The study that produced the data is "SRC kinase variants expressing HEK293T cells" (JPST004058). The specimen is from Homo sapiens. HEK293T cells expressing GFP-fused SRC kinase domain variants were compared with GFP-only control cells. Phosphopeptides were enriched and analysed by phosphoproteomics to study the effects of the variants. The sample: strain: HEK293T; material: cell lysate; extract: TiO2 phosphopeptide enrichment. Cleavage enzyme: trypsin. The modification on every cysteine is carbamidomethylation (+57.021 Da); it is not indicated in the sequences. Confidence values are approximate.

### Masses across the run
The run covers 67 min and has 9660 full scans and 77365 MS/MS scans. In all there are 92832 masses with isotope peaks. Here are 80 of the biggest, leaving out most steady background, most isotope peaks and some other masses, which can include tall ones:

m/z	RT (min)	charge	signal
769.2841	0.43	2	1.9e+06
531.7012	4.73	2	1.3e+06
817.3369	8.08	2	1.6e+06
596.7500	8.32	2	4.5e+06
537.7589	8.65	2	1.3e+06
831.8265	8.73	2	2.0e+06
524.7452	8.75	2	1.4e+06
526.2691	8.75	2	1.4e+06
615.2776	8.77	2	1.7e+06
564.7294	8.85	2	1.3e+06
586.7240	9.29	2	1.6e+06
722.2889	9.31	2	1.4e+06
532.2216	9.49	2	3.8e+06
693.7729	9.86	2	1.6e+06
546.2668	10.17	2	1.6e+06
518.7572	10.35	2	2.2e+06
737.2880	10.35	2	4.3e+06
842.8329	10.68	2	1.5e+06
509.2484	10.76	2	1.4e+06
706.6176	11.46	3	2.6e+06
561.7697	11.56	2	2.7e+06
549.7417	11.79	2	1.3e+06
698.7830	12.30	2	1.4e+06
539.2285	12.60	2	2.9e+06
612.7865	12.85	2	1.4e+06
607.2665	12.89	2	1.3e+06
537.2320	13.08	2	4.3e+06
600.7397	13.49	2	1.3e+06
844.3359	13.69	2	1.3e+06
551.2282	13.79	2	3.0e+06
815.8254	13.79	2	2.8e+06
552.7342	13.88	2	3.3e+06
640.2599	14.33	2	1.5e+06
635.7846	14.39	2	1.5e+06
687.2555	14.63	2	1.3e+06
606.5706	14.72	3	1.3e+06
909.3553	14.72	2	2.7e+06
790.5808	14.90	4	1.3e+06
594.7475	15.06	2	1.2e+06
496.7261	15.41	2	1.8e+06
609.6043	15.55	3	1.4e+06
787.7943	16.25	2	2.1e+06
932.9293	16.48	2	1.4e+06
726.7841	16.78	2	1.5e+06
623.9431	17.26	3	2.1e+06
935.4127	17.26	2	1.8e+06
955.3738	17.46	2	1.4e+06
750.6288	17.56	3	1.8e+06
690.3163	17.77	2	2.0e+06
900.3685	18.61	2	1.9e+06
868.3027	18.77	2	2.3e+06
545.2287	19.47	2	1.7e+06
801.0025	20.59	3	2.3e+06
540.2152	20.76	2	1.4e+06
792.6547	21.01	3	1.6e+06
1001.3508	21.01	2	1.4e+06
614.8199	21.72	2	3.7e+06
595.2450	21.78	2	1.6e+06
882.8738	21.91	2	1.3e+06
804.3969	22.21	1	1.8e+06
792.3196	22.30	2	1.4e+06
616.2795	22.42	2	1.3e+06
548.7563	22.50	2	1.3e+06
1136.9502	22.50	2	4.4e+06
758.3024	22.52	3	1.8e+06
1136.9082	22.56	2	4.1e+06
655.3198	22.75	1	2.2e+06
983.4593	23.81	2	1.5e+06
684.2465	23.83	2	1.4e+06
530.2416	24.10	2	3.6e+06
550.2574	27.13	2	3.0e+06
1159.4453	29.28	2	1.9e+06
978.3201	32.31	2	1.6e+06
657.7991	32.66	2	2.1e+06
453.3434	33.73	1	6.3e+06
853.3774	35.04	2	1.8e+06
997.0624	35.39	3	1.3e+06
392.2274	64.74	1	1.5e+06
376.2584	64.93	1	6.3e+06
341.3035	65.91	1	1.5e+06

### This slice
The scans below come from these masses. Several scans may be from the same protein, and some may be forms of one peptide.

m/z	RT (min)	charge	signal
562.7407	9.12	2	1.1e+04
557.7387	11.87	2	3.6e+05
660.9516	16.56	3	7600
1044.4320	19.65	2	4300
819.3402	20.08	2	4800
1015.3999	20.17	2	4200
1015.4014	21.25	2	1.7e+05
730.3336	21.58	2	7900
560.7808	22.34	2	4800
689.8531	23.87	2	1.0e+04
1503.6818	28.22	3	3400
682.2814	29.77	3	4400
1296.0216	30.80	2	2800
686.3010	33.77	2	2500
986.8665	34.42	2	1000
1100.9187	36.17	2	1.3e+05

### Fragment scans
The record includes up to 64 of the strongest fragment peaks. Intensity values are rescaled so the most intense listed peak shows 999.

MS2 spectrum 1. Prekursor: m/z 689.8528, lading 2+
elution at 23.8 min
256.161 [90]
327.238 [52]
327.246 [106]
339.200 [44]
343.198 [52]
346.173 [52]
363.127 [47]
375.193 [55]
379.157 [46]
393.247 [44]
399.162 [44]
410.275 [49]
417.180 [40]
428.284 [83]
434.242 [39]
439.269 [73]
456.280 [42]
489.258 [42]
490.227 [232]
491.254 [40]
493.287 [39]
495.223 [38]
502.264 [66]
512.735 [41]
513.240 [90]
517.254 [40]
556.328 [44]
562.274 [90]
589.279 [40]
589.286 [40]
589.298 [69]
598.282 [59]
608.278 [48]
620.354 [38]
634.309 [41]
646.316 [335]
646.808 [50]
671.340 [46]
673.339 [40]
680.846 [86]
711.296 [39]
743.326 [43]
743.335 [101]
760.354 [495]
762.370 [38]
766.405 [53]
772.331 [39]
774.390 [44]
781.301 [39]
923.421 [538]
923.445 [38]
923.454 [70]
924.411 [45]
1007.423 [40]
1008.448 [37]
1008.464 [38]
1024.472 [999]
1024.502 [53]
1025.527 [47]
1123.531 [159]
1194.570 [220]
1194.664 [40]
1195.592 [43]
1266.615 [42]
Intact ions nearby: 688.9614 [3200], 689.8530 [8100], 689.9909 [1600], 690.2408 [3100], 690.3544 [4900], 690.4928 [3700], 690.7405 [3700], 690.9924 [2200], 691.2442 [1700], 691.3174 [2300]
Peak identities: b3 (256.161), AAVT internal (343.198), y3 (375.193), TYN internal (379.157), a5 (428.284), b5 (456.280), y4 (490.227), y9++ (512.735), y10++ (562.274), y11-NH3++ (589.279), y5 (589.298), y6 (646.316), precursor-H2O++ (680.846), y7-NH3 (743.335), y7 (760.354), y8 (923.421), y9-NH3 (1007.423), y9 (1024.472), y10 (1123.531), y11 (1194.570)
Call: LAAVTYNGVDNNK - very high, 99%

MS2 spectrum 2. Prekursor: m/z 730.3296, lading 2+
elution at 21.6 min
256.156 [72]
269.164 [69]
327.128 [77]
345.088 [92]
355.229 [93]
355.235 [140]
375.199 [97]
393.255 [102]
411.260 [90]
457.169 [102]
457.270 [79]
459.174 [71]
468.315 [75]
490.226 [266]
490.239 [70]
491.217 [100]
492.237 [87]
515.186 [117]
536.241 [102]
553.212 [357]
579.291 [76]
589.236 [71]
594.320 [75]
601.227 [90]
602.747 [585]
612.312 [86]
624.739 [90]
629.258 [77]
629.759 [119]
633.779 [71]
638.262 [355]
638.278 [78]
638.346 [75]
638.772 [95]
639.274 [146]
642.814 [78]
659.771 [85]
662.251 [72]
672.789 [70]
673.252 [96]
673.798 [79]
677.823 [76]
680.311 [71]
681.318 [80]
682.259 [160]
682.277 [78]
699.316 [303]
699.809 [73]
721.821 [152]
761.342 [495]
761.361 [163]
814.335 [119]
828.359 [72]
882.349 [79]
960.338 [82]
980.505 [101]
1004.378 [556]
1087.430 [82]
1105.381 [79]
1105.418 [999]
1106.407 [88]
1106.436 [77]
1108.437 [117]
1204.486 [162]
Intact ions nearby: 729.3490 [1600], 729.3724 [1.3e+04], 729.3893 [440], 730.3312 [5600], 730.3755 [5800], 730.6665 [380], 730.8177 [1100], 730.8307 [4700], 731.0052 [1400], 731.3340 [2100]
Relative to scan 1, the neutral mass is about 80.95 Da heavier. The peaks in common include scan 1's y3 and y4. Shifted by that mass, divided by the ion's charge: scan 1's y9 to 1105.418, y9++ to 553.212, y10 to 1204.486, y10++ to 602.747.
Peak identities: b4 (355.235), y3 (375.199), y4 (490.226), AVT(ph)Y internal (515.186), b5 (536.241), y9++ (553.212), y10++ (602.747), y11-H2O++ (629.258), y11-NH3++ (629.759), y11++ (638.262), b6 (699.316), precursor-NH3++ (721.821), y7 (761.342), b7 (814.335), y9 (1105.418), y10 (1204.486)
Call: LAAVT(ph)YN(deam)GVDNNK - low, 55%; none of these - low, 45%

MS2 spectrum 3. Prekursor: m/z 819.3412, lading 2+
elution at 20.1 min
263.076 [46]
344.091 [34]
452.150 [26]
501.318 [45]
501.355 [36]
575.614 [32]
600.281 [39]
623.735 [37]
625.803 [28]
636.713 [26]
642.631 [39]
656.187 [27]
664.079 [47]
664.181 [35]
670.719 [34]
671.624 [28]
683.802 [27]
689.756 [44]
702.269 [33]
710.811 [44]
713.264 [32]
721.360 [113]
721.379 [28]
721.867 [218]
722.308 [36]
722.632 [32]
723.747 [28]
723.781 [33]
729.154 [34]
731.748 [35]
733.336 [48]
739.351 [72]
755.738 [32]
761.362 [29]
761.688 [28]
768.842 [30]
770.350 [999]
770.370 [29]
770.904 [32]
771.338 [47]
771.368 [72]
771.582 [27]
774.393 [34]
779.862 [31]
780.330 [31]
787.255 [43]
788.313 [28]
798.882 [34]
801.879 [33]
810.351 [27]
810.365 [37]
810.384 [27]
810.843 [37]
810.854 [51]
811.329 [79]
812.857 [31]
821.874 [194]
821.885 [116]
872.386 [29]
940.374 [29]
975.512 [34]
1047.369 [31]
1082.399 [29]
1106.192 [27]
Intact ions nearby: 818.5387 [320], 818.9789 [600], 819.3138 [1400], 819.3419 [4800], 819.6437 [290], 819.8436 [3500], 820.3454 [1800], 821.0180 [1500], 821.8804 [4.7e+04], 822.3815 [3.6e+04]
Peak identities: y5 (501.318), b7 (656.187), b15-NH3++ (723.781), y7 (739.351), precursor-H3PO4++ (770.350), b10-H3PO4 (872.386)
Call: GTGGS(ph)ESSRAS(ph)GLVGR - very low, 35%; GTGGSES(ph)SRAS(ph)GLVGR - very low, 25%; GT(ph)GGSESSRAS(ph)GLVGR - very low, 20%; GTGGSESS(ph)RAS(ph)GLVGR - very low, 5%
These differ only in where the modification sits.

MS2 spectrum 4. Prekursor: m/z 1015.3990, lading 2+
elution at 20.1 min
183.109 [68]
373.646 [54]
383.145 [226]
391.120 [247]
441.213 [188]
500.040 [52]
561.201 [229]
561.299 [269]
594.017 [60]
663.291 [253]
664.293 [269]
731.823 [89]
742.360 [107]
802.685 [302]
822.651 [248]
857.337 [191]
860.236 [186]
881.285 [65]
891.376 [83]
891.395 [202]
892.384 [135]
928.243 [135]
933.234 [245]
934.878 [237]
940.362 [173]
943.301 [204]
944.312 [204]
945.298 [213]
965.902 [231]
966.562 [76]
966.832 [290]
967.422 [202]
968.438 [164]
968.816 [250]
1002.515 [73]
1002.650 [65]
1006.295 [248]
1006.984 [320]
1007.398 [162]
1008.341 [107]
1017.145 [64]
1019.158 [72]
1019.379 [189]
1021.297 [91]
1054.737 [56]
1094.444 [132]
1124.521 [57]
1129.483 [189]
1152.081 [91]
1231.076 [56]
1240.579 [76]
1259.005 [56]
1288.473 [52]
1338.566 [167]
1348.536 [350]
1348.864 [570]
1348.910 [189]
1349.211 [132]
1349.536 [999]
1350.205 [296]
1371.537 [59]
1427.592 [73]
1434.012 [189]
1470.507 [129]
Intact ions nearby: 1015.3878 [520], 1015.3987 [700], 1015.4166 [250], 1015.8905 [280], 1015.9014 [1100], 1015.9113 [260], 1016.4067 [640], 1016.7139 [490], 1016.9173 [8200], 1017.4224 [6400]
Peak identities: y5 (561.299), y7 (857.337), y12-H3PO4 (1240.579), b12 (1288.473), y12 (1338.566), b13-H3PO4 (1371.537)
Call: MPCESSPPESADT(ph)PTSTR - low, 50%; MPCESSPPES(ph)ADTPTSTR - very low, 5%; none of these - low, 45%
These differ only in where the modification sits.

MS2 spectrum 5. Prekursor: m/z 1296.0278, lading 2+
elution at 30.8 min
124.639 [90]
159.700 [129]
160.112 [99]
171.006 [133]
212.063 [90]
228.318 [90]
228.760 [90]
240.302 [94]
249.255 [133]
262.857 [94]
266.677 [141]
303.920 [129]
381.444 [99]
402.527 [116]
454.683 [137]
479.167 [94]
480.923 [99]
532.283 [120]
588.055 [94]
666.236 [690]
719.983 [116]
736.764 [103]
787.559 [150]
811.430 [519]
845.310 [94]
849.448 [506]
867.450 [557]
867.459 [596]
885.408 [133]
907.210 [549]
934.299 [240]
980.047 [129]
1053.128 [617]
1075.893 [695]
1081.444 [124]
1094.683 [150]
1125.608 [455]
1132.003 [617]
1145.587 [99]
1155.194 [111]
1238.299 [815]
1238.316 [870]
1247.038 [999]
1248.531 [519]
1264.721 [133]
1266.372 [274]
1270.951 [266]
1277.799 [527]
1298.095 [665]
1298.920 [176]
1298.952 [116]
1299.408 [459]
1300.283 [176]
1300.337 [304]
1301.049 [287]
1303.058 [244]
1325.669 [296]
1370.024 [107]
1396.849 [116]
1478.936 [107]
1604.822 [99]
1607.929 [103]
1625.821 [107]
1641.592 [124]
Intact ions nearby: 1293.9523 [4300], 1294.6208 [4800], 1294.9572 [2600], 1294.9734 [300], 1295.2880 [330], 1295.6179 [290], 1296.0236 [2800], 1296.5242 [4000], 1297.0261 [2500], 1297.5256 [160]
Peak identities: b6 (666.236), y8-H2O (849.448), y8 (867.459), precursor-H3PO4++ (1247.038), b12 (1266.372), y14 (1325.669)
Call: YSQGDDDGSSSS(ph)GGSSVAGSQSTLFK - very low, 15%; YSQGDDDGSSS(ph)SGGSSVAGSQSTLFK - very low, 10%; YSQGDDDGSS(ph)SSGGSSVAGSQSTLFK - very low, 10%; YSQGDDDGS(ph)SSSGGSSVAGSQSTLFK - very low, 5%; none of these - low, 60%
These differ only in where the modification sits.

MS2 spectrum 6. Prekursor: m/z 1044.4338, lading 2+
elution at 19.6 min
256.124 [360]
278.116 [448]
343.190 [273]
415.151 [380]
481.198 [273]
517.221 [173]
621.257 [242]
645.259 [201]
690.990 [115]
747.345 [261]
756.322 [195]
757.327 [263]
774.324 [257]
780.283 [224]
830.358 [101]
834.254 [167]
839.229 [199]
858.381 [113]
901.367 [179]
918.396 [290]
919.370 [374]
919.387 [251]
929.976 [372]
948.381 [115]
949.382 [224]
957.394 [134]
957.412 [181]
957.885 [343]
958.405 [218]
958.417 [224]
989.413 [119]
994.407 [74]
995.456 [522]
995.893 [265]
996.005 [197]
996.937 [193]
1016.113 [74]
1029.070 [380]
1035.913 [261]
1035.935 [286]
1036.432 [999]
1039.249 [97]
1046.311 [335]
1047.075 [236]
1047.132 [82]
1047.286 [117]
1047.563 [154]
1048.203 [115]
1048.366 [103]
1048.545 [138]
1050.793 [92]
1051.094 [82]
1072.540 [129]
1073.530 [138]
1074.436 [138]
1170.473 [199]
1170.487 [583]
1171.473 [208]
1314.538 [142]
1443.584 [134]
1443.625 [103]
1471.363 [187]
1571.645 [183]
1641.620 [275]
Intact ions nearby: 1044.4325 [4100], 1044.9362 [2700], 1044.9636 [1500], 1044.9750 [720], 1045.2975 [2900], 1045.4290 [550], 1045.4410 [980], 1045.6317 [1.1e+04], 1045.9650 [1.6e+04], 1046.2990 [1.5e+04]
Peak identities: b6 (517.221), b8-H2O (756.322), b8 (774.324), b10-NH3 (901.367), b10 (918.396), y18-H2O++ (948.381), y18++ (957.394), precursor-H3PO4++ (995.456), precursor-NH3++ (1035.913), y10 (1170.487), y12 (1314.538), y13 (1443.584), y14 (1571.645), y15-NH3 (1641.620)
Call: SSPASSQEGSPSGDQQFS(ph)PK - high, 90%

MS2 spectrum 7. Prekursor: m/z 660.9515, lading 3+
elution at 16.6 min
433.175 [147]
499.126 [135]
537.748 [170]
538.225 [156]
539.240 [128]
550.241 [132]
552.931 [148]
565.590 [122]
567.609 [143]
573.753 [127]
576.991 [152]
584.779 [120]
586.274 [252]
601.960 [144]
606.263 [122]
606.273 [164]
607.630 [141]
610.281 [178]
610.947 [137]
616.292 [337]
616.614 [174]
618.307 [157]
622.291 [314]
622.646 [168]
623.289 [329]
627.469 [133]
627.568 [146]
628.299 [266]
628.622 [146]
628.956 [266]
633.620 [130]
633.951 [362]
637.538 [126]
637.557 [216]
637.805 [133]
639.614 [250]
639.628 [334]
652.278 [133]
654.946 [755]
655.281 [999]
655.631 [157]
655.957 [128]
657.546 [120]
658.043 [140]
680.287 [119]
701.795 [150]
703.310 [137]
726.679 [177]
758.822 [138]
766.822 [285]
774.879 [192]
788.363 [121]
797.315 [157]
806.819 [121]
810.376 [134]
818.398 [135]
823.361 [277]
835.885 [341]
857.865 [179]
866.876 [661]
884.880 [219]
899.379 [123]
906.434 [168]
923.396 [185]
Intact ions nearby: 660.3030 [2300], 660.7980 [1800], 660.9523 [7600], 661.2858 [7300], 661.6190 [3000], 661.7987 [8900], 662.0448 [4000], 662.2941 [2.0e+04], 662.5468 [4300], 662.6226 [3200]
Peak identities: precursor-H3PO4+++ (628.299), precursor-CH4SO+++ (639.614), precursor-H2O+++ (654.946), precursor-NH3+++ (655.281), y13++ (766.822), y14++ (823.361), y15-H2O++ (857.865), y15++ (866.876)
Call: M(ox)TSLETKTSDT(ph)ETEPSK - very low, 15%; M(ox)TSLETKTSDTET(ph)EPSK - very low, 10%; M(ox)TSLETKTS(ph)DTETEPSK - very low, 10%; M(ox)TSLETKTSDTETEPS(ph)K - very low, 10%; none of these - low, 55%
These differ only in where the modification sits.

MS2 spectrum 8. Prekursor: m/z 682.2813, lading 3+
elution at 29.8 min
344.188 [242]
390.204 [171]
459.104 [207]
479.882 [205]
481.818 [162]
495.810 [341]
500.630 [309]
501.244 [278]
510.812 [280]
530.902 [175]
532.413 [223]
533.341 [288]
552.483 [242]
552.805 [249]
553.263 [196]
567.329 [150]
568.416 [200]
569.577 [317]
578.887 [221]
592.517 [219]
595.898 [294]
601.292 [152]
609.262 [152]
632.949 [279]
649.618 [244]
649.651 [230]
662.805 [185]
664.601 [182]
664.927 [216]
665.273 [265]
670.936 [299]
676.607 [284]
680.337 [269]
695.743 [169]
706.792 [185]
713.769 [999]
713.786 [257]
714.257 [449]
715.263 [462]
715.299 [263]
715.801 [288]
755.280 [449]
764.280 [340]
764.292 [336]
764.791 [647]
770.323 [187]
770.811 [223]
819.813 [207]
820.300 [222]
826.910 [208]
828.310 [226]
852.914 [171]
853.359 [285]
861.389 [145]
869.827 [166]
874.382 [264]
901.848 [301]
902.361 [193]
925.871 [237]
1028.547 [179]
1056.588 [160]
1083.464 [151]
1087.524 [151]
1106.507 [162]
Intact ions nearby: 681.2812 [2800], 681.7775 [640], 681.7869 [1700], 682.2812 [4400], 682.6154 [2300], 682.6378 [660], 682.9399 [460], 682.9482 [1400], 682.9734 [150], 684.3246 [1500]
Peak identities: b3 (390.204), b4-NH3 (501.244), b5-H2O (601.292), y5 (609.262), precursor-H3PO4+++ (649.618), precursor-NH3+++ (676.607), y12++ (713.769), y13-H3PO4++ (715.299), y13-H3PO4++ iso1 (715.801), y13-H2O++ (755.280), y13++ (764.292), y14-NH3++ (819.813), y14++ (828.310), y15++ (901.848)
Call: ELFQTPGHTEES(ph)MTDDK - moderate, 65%; ELFQTPGHT(ph)EESMTDDK - very low, 25%
These differ only in where the modification sits.

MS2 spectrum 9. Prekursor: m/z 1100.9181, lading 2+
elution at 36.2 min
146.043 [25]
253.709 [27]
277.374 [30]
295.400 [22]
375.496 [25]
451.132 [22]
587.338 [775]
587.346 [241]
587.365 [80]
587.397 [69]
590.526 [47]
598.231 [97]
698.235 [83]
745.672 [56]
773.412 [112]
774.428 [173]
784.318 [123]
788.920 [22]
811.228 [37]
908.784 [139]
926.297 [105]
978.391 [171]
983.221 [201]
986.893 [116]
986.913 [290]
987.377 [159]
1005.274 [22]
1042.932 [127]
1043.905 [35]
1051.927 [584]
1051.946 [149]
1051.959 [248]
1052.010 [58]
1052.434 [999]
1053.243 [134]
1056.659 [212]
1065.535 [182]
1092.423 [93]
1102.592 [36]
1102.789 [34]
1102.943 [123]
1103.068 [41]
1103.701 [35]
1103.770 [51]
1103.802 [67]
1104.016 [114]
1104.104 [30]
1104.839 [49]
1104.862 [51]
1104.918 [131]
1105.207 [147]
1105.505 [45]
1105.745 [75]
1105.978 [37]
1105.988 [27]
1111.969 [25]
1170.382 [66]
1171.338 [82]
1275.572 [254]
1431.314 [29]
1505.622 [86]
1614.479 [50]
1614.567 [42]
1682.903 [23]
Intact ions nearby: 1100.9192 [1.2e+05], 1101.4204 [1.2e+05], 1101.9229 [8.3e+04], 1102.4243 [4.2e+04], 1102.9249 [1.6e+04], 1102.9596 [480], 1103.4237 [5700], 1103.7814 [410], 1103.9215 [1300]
Peak identities: y5 (587.338), b6-H3PO4 (598.231), y6 (773.412), b7 (811.228), precursor-H3PO4++ (1051.927), y10 (1275.572), y12 (1505.622), b13 (1614.479)
Call: MPQDGS(ph)DDEDEEWPTLEK - high, 90%

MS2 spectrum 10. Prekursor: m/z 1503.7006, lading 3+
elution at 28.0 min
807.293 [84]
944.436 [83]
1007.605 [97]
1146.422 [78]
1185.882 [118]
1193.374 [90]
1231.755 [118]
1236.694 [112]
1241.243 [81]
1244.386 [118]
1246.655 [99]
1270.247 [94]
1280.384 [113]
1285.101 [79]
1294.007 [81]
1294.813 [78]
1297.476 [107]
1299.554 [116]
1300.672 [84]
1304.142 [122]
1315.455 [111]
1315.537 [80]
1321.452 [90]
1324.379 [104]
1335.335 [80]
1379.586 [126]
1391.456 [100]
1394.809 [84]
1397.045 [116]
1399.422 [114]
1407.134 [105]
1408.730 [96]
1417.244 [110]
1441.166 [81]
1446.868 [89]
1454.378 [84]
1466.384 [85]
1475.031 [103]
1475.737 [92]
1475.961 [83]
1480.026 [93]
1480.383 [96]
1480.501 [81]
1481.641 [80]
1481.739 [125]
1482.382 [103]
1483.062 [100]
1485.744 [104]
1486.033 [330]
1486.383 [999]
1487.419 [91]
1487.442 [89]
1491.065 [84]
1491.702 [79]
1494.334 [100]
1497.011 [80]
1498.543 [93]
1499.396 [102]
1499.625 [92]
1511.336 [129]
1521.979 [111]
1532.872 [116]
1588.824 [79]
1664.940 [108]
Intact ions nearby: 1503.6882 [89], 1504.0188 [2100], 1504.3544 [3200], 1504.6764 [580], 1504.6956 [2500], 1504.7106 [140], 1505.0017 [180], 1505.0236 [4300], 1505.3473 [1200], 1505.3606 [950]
Peak identities: none made
Call: unknown

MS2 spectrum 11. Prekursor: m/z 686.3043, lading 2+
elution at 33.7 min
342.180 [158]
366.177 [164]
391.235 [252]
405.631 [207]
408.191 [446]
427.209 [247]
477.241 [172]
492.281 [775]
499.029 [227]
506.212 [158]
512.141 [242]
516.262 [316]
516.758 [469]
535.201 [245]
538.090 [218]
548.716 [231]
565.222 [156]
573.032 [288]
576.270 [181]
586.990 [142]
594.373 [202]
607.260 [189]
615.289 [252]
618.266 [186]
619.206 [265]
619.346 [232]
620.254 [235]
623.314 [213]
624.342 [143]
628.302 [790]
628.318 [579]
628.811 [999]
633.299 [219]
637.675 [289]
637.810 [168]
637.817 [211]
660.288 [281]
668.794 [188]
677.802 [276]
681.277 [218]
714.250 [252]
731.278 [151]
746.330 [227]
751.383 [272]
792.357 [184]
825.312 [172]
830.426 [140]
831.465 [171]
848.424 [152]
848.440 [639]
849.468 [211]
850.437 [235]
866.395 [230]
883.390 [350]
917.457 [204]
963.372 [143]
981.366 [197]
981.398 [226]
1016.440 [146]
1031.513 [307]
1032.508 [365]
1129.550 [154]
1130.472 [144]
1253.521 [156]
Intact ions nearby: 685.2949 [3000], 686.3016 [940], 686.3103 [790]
Peak identities: y3 (391.235), y4 (492.281), y9-H3PO4++ (516.262), y5 (623.314), precursor-NH3++ (677.802), b6-H2O (731.278), y6 (751.383), y7-H2O (830.426), y7 (848.440), b8-H3PO4 (883.390), y8-H3PO4 (917.457), b8-H2O (963.372), b8 (981.366), y9-H3PO4 (1031.513), y9-H3PO4 iso1 (1032.508)
Call: ELNS(ph)PQMTPFK - very high, 99%

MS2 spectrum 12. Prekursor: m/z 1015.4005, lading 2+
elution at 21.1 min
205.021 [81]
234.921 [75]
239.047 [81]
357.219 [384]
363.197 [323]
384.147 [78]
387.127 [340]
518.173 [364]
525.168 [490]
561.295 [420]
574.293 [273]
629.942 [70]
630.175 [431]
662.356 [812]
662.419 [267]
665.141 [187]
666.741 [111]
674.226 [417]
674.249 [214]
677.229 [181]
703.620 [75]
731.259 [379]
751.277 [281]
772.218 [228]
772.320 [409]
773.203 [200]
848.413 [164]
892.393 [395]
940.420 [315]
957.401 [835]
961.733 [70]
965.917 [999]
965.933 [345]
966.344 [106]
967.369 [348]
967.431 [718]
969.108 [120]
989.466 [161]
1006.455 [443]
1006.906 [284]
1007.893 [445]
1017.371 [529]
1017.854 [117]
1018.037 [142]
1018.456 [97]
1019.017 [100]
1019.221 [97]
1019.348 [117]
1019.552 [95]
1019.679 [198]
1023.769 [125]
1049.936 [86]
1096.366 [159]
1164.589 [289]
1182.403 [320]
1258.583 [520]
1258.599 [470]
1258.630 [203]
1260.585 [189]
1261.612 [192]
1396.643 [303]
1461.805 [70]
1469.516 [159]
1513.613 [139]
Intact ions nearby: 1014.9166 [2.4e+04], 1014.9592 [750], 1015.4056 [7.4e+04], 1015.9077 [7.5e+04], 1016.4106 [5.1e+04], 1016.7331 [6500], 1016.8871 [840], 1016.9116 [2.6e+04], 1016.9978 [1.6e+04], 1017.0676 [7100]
Peak identities: y3 (363.197), b4 (518.173), y5 (561.295), y6 (662.356), b6-H3PO4 (674.226), b6 (772.218), y8 (848.413), precursor-NH3++ (1006.906), b10 (1182.403), y12 (1258.599), b13 (1469.516)
Call: MPCESS(ph)PPESADTPTSTR - moderate, 65%; MPCES(ph)SPPESADTPTSTR - very low, 20%
These differ only in where the modification sits.

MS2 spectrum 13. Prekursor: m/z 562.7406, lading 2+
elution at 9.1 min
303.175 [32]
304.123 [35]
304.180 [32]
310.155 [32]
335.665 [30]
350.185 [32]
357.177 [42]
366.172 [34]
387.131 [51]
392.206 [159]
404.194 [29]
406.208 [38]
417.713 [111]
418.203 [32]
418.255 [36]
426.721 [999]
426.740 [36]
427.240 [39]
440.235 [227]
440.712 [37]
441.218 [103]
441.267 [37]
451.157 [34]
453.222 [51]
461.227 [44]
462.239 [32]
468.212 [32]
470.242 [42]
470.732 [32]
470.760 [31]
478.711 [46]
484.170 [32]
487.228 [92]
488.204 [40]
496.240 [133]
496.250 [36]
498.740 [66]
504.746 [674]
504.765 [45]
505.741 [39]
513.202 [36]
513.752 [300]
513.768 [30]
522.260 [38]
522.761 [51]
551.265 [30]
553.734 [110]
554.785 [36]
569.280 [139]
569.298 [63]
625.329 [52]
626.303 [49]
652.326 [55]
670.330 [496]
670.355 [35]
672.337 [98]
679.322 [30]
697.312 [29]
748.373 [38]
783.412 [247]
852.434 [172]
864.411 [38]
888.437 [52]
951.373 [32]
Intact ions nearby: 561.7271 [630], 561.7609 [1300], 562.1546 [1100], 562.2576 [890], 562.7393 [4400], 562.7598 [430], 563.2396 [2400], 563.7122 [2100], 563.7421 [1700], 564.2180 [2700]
Peak identities: y2 (303.175), y5++ (335.665), b4-H3PO4 (357.177), y6++ (392.206), y7-H3PO4++ (426.721), y3 (440.235), y8-H3PO4++ (470.242), precursor-H3PO4++ (513.752), y4-H2O (551.265), precursor-H2O++ (553.734), y4 (569.280), y5-H2O (652.326), y5 (670.330), y6 (783.412), y7-H3PO4 (852.434)
Call: SSS(ph)LTEHQR - high, 95%

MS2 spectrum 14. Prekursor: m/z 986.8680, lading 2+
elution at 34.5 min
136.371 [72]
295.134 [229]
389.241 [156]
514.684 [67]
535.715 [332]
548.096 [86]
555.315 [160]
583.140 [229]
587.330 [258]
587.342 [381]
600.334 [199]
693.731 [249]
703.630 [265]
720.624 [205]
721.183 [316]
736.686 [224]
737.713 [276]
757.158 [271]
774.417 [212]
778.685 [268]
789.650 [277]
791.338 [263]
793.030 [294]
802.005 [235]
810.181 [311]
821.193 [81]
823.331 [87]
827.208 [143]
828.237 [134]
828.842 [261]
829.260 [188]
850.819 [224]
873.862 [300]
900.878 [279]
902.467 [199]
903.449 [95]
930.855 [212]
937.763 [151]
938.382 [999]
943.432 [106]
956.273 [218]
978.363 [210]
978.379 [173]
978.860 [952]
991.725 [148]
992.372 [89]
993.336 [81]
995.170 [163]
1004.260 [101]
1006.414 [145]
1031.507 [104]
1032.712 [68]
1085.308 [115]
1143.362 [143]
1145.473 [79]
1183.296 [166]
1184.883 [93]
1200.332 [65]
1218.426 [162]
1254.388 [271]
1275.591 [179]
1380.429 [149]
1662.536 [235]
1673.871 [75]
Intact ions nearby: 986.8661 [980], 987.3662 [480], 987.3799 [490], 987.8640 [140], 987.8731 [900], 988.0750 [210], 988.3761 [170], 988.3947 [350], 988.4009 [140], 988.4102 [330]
Against scan 9, the neutral mass is about 228.10 Da lighter. Recurring here: that scan's y5 and y10. Shifted by that mass: that scan's b7 to 583.140 (b5 here).
Peak identities: y3 (389.241), b5 (583.140), y5 (587.342), b7-NH3 (810.181), b7 (827.208), y15-H3PO4++ (873.862), y7 (902.467), precursor-NH3++ (978.363), y8 (1031.507), b10-NH3 (1183.296), b10 (1200.332), y10 (1275.591)
Call: QDGS(ph)DDEDEEWPTLEK - very high, 99%

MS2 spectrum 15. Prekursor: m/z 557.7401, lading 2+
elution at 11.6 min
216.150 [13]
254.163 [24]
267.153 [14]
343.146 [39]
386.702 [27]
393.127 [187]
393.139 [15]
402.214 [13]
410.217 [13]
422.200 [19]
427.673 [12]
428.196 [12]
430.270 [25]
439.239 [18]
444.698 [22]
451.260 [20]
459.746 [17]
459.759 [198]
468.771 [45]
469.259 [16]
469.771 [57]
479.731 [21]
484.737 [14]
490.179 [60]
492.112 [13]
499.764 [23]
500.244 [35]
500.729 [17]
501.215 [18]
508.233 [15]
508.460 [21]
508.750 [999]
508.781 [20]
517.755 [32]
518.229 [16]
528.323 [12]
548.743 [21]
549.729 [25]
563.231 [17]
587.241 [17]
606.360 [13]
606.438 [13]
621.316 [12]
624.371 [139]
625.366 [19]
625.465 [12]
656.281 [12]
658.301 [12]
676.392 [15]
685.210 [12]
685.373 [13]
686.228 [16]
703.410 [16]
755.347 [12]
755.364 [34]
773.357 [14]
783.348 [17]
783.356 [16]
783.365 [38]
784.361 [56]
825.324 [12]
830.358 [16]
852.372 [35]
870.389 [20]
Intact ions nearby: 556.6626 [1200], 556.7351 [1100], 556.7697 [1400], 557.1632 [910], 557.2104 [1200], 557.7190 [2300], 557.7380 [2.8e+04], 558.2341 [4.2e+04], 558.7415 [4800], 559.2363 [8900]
Peak identities: b3-H3PO4 (393.127), y4 (430.270), b4-H3PO4 (490.179), precursor-H3PO4++ (508.750), precursor-H2O++ (548.743), b5-H3PO4 (587.241), y6-H2O (606.360), y6 (624.371), b5 (685.210), y7-H2O (773.357), b7-H3PO4 (783.356), b8-H3PO4 (870.389)
Call: S(ph)RS(ph)PPPVSK - very high, 99%

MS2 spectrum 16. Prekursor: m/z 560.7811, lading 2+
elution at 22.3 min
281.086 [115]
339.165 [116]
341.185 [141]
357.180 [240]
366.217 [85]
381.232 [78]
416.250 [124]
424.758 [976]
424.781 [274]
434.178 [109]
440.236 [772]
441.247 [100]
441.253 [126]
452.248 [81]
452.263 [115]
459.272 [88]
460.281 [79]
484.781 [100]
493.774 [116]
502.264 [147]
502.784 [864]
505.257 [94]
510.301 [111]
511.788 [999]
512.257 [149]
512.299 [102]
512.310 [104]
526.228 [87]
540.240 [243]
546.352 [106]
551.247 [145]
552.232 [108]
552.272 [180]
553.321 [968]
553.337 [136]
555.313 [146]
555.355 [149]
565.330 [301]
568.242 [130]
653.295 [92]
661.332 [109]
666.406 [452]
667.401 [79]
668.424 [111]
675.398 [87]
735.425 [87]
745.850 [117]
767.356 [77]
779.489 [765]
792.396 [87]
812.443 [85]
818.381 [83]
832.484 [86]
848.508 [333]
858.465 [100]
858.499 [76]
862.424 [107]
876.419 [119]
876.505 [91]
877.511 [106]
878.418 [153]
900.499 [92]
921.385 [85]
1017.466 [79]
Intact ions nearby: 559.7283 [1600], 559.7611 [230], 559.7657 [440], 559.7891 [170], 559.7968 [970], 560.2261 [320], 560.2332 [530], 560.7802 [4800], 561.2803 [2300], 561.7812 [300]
Peak identities: b4-H3PO4 (357.180), y7-H3PO4++ (424.758), y3 (440.236), precursor-H3PO4++ (511.788), a5 (540.240), precursor-NH3++ (552.272), y4 (553.321), b5 (568.242), y5 (666.406), y6 (779.489), b7 (818.381), y7-H3PO4 (848.508)
Call: SSS(ph)LIIHQR - high, 95%

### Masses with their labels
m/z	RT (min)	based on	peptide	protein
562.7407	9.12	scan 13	SSS(ph)LTEHQR	ZNF391
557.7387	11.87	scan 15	S(ph)RS(ph)PPPVSK	SRSF2
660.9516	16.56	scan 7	M(ox)TSLETKTSDT(ph)ETEPSK (only a guess)	MKI67, if the peptide is right
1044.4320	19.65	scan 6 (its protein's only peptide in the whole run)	SSPASSQEGSPSGDQQFS(ph)PK	PAXIP1 (rests on one peptide)
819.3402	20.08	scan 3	GTGGS(ph)ESSRAS(ph)GLVGR (site uncertain)	SUN2
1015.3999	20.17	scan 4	MPCESSPPESADT(ph)PTSTR (uncertain)	MKI67, if the peptide is right
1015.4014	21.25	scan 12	MPCESS(ph)PPESADTPTSTR (site uncertain)	MKI67
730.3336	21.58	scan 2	LAAVT(ph)YN(deam)GVDNNK (uncertain)	SEPTIN7, if the peptide is right
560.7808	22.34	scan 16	SSS(ph)LIIHQR	ZNF391 (or a close relative)
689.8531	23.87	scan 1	LAAVTYNGVDNNK	SEPTIN7
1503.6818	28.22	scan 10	unlabelled	-
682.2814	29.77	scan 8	ELFQTPGHTEES(ph)MTDDK (site uncertain)	MKI67
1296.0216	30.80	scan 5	YSQGDDDGSSSS(ph)GGSSVAGSQSTLFK (only a guess)	SUN2, if the peptide is right
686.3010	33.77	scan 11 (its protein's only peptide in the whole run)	ELNS(ph)PQMTPFK	BRCA2 (rests on one peptide)
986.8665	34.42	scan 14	QDGS(ph)DDEDEEWPTLEK	BYSL
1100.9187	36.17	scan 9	MPQDGS(ph)DDEDEEWPTLEK	BYSL

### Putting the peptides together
- Scans 8 and 12: 2 peptides of Proliferation marker protein Ki-67 (MKI67, P46013). These scans cover residues 1371-1388 and 1959-1975 of its 3256 residues. Scans 4 and 7 may belong here too.
- Scans 9 and 14: 2 peptides of Bystin (BYSL, Q13895). These scans cover residues 93-110 of its 437 residues.
- Scans 13 and 16: 2 peptides of Zinc finger protein 391 (ZNF391, Q9UJN7). These scans cover residues 289-297 and 317-325 of its 358 residues. 1 of the peptides could also come from a close relative.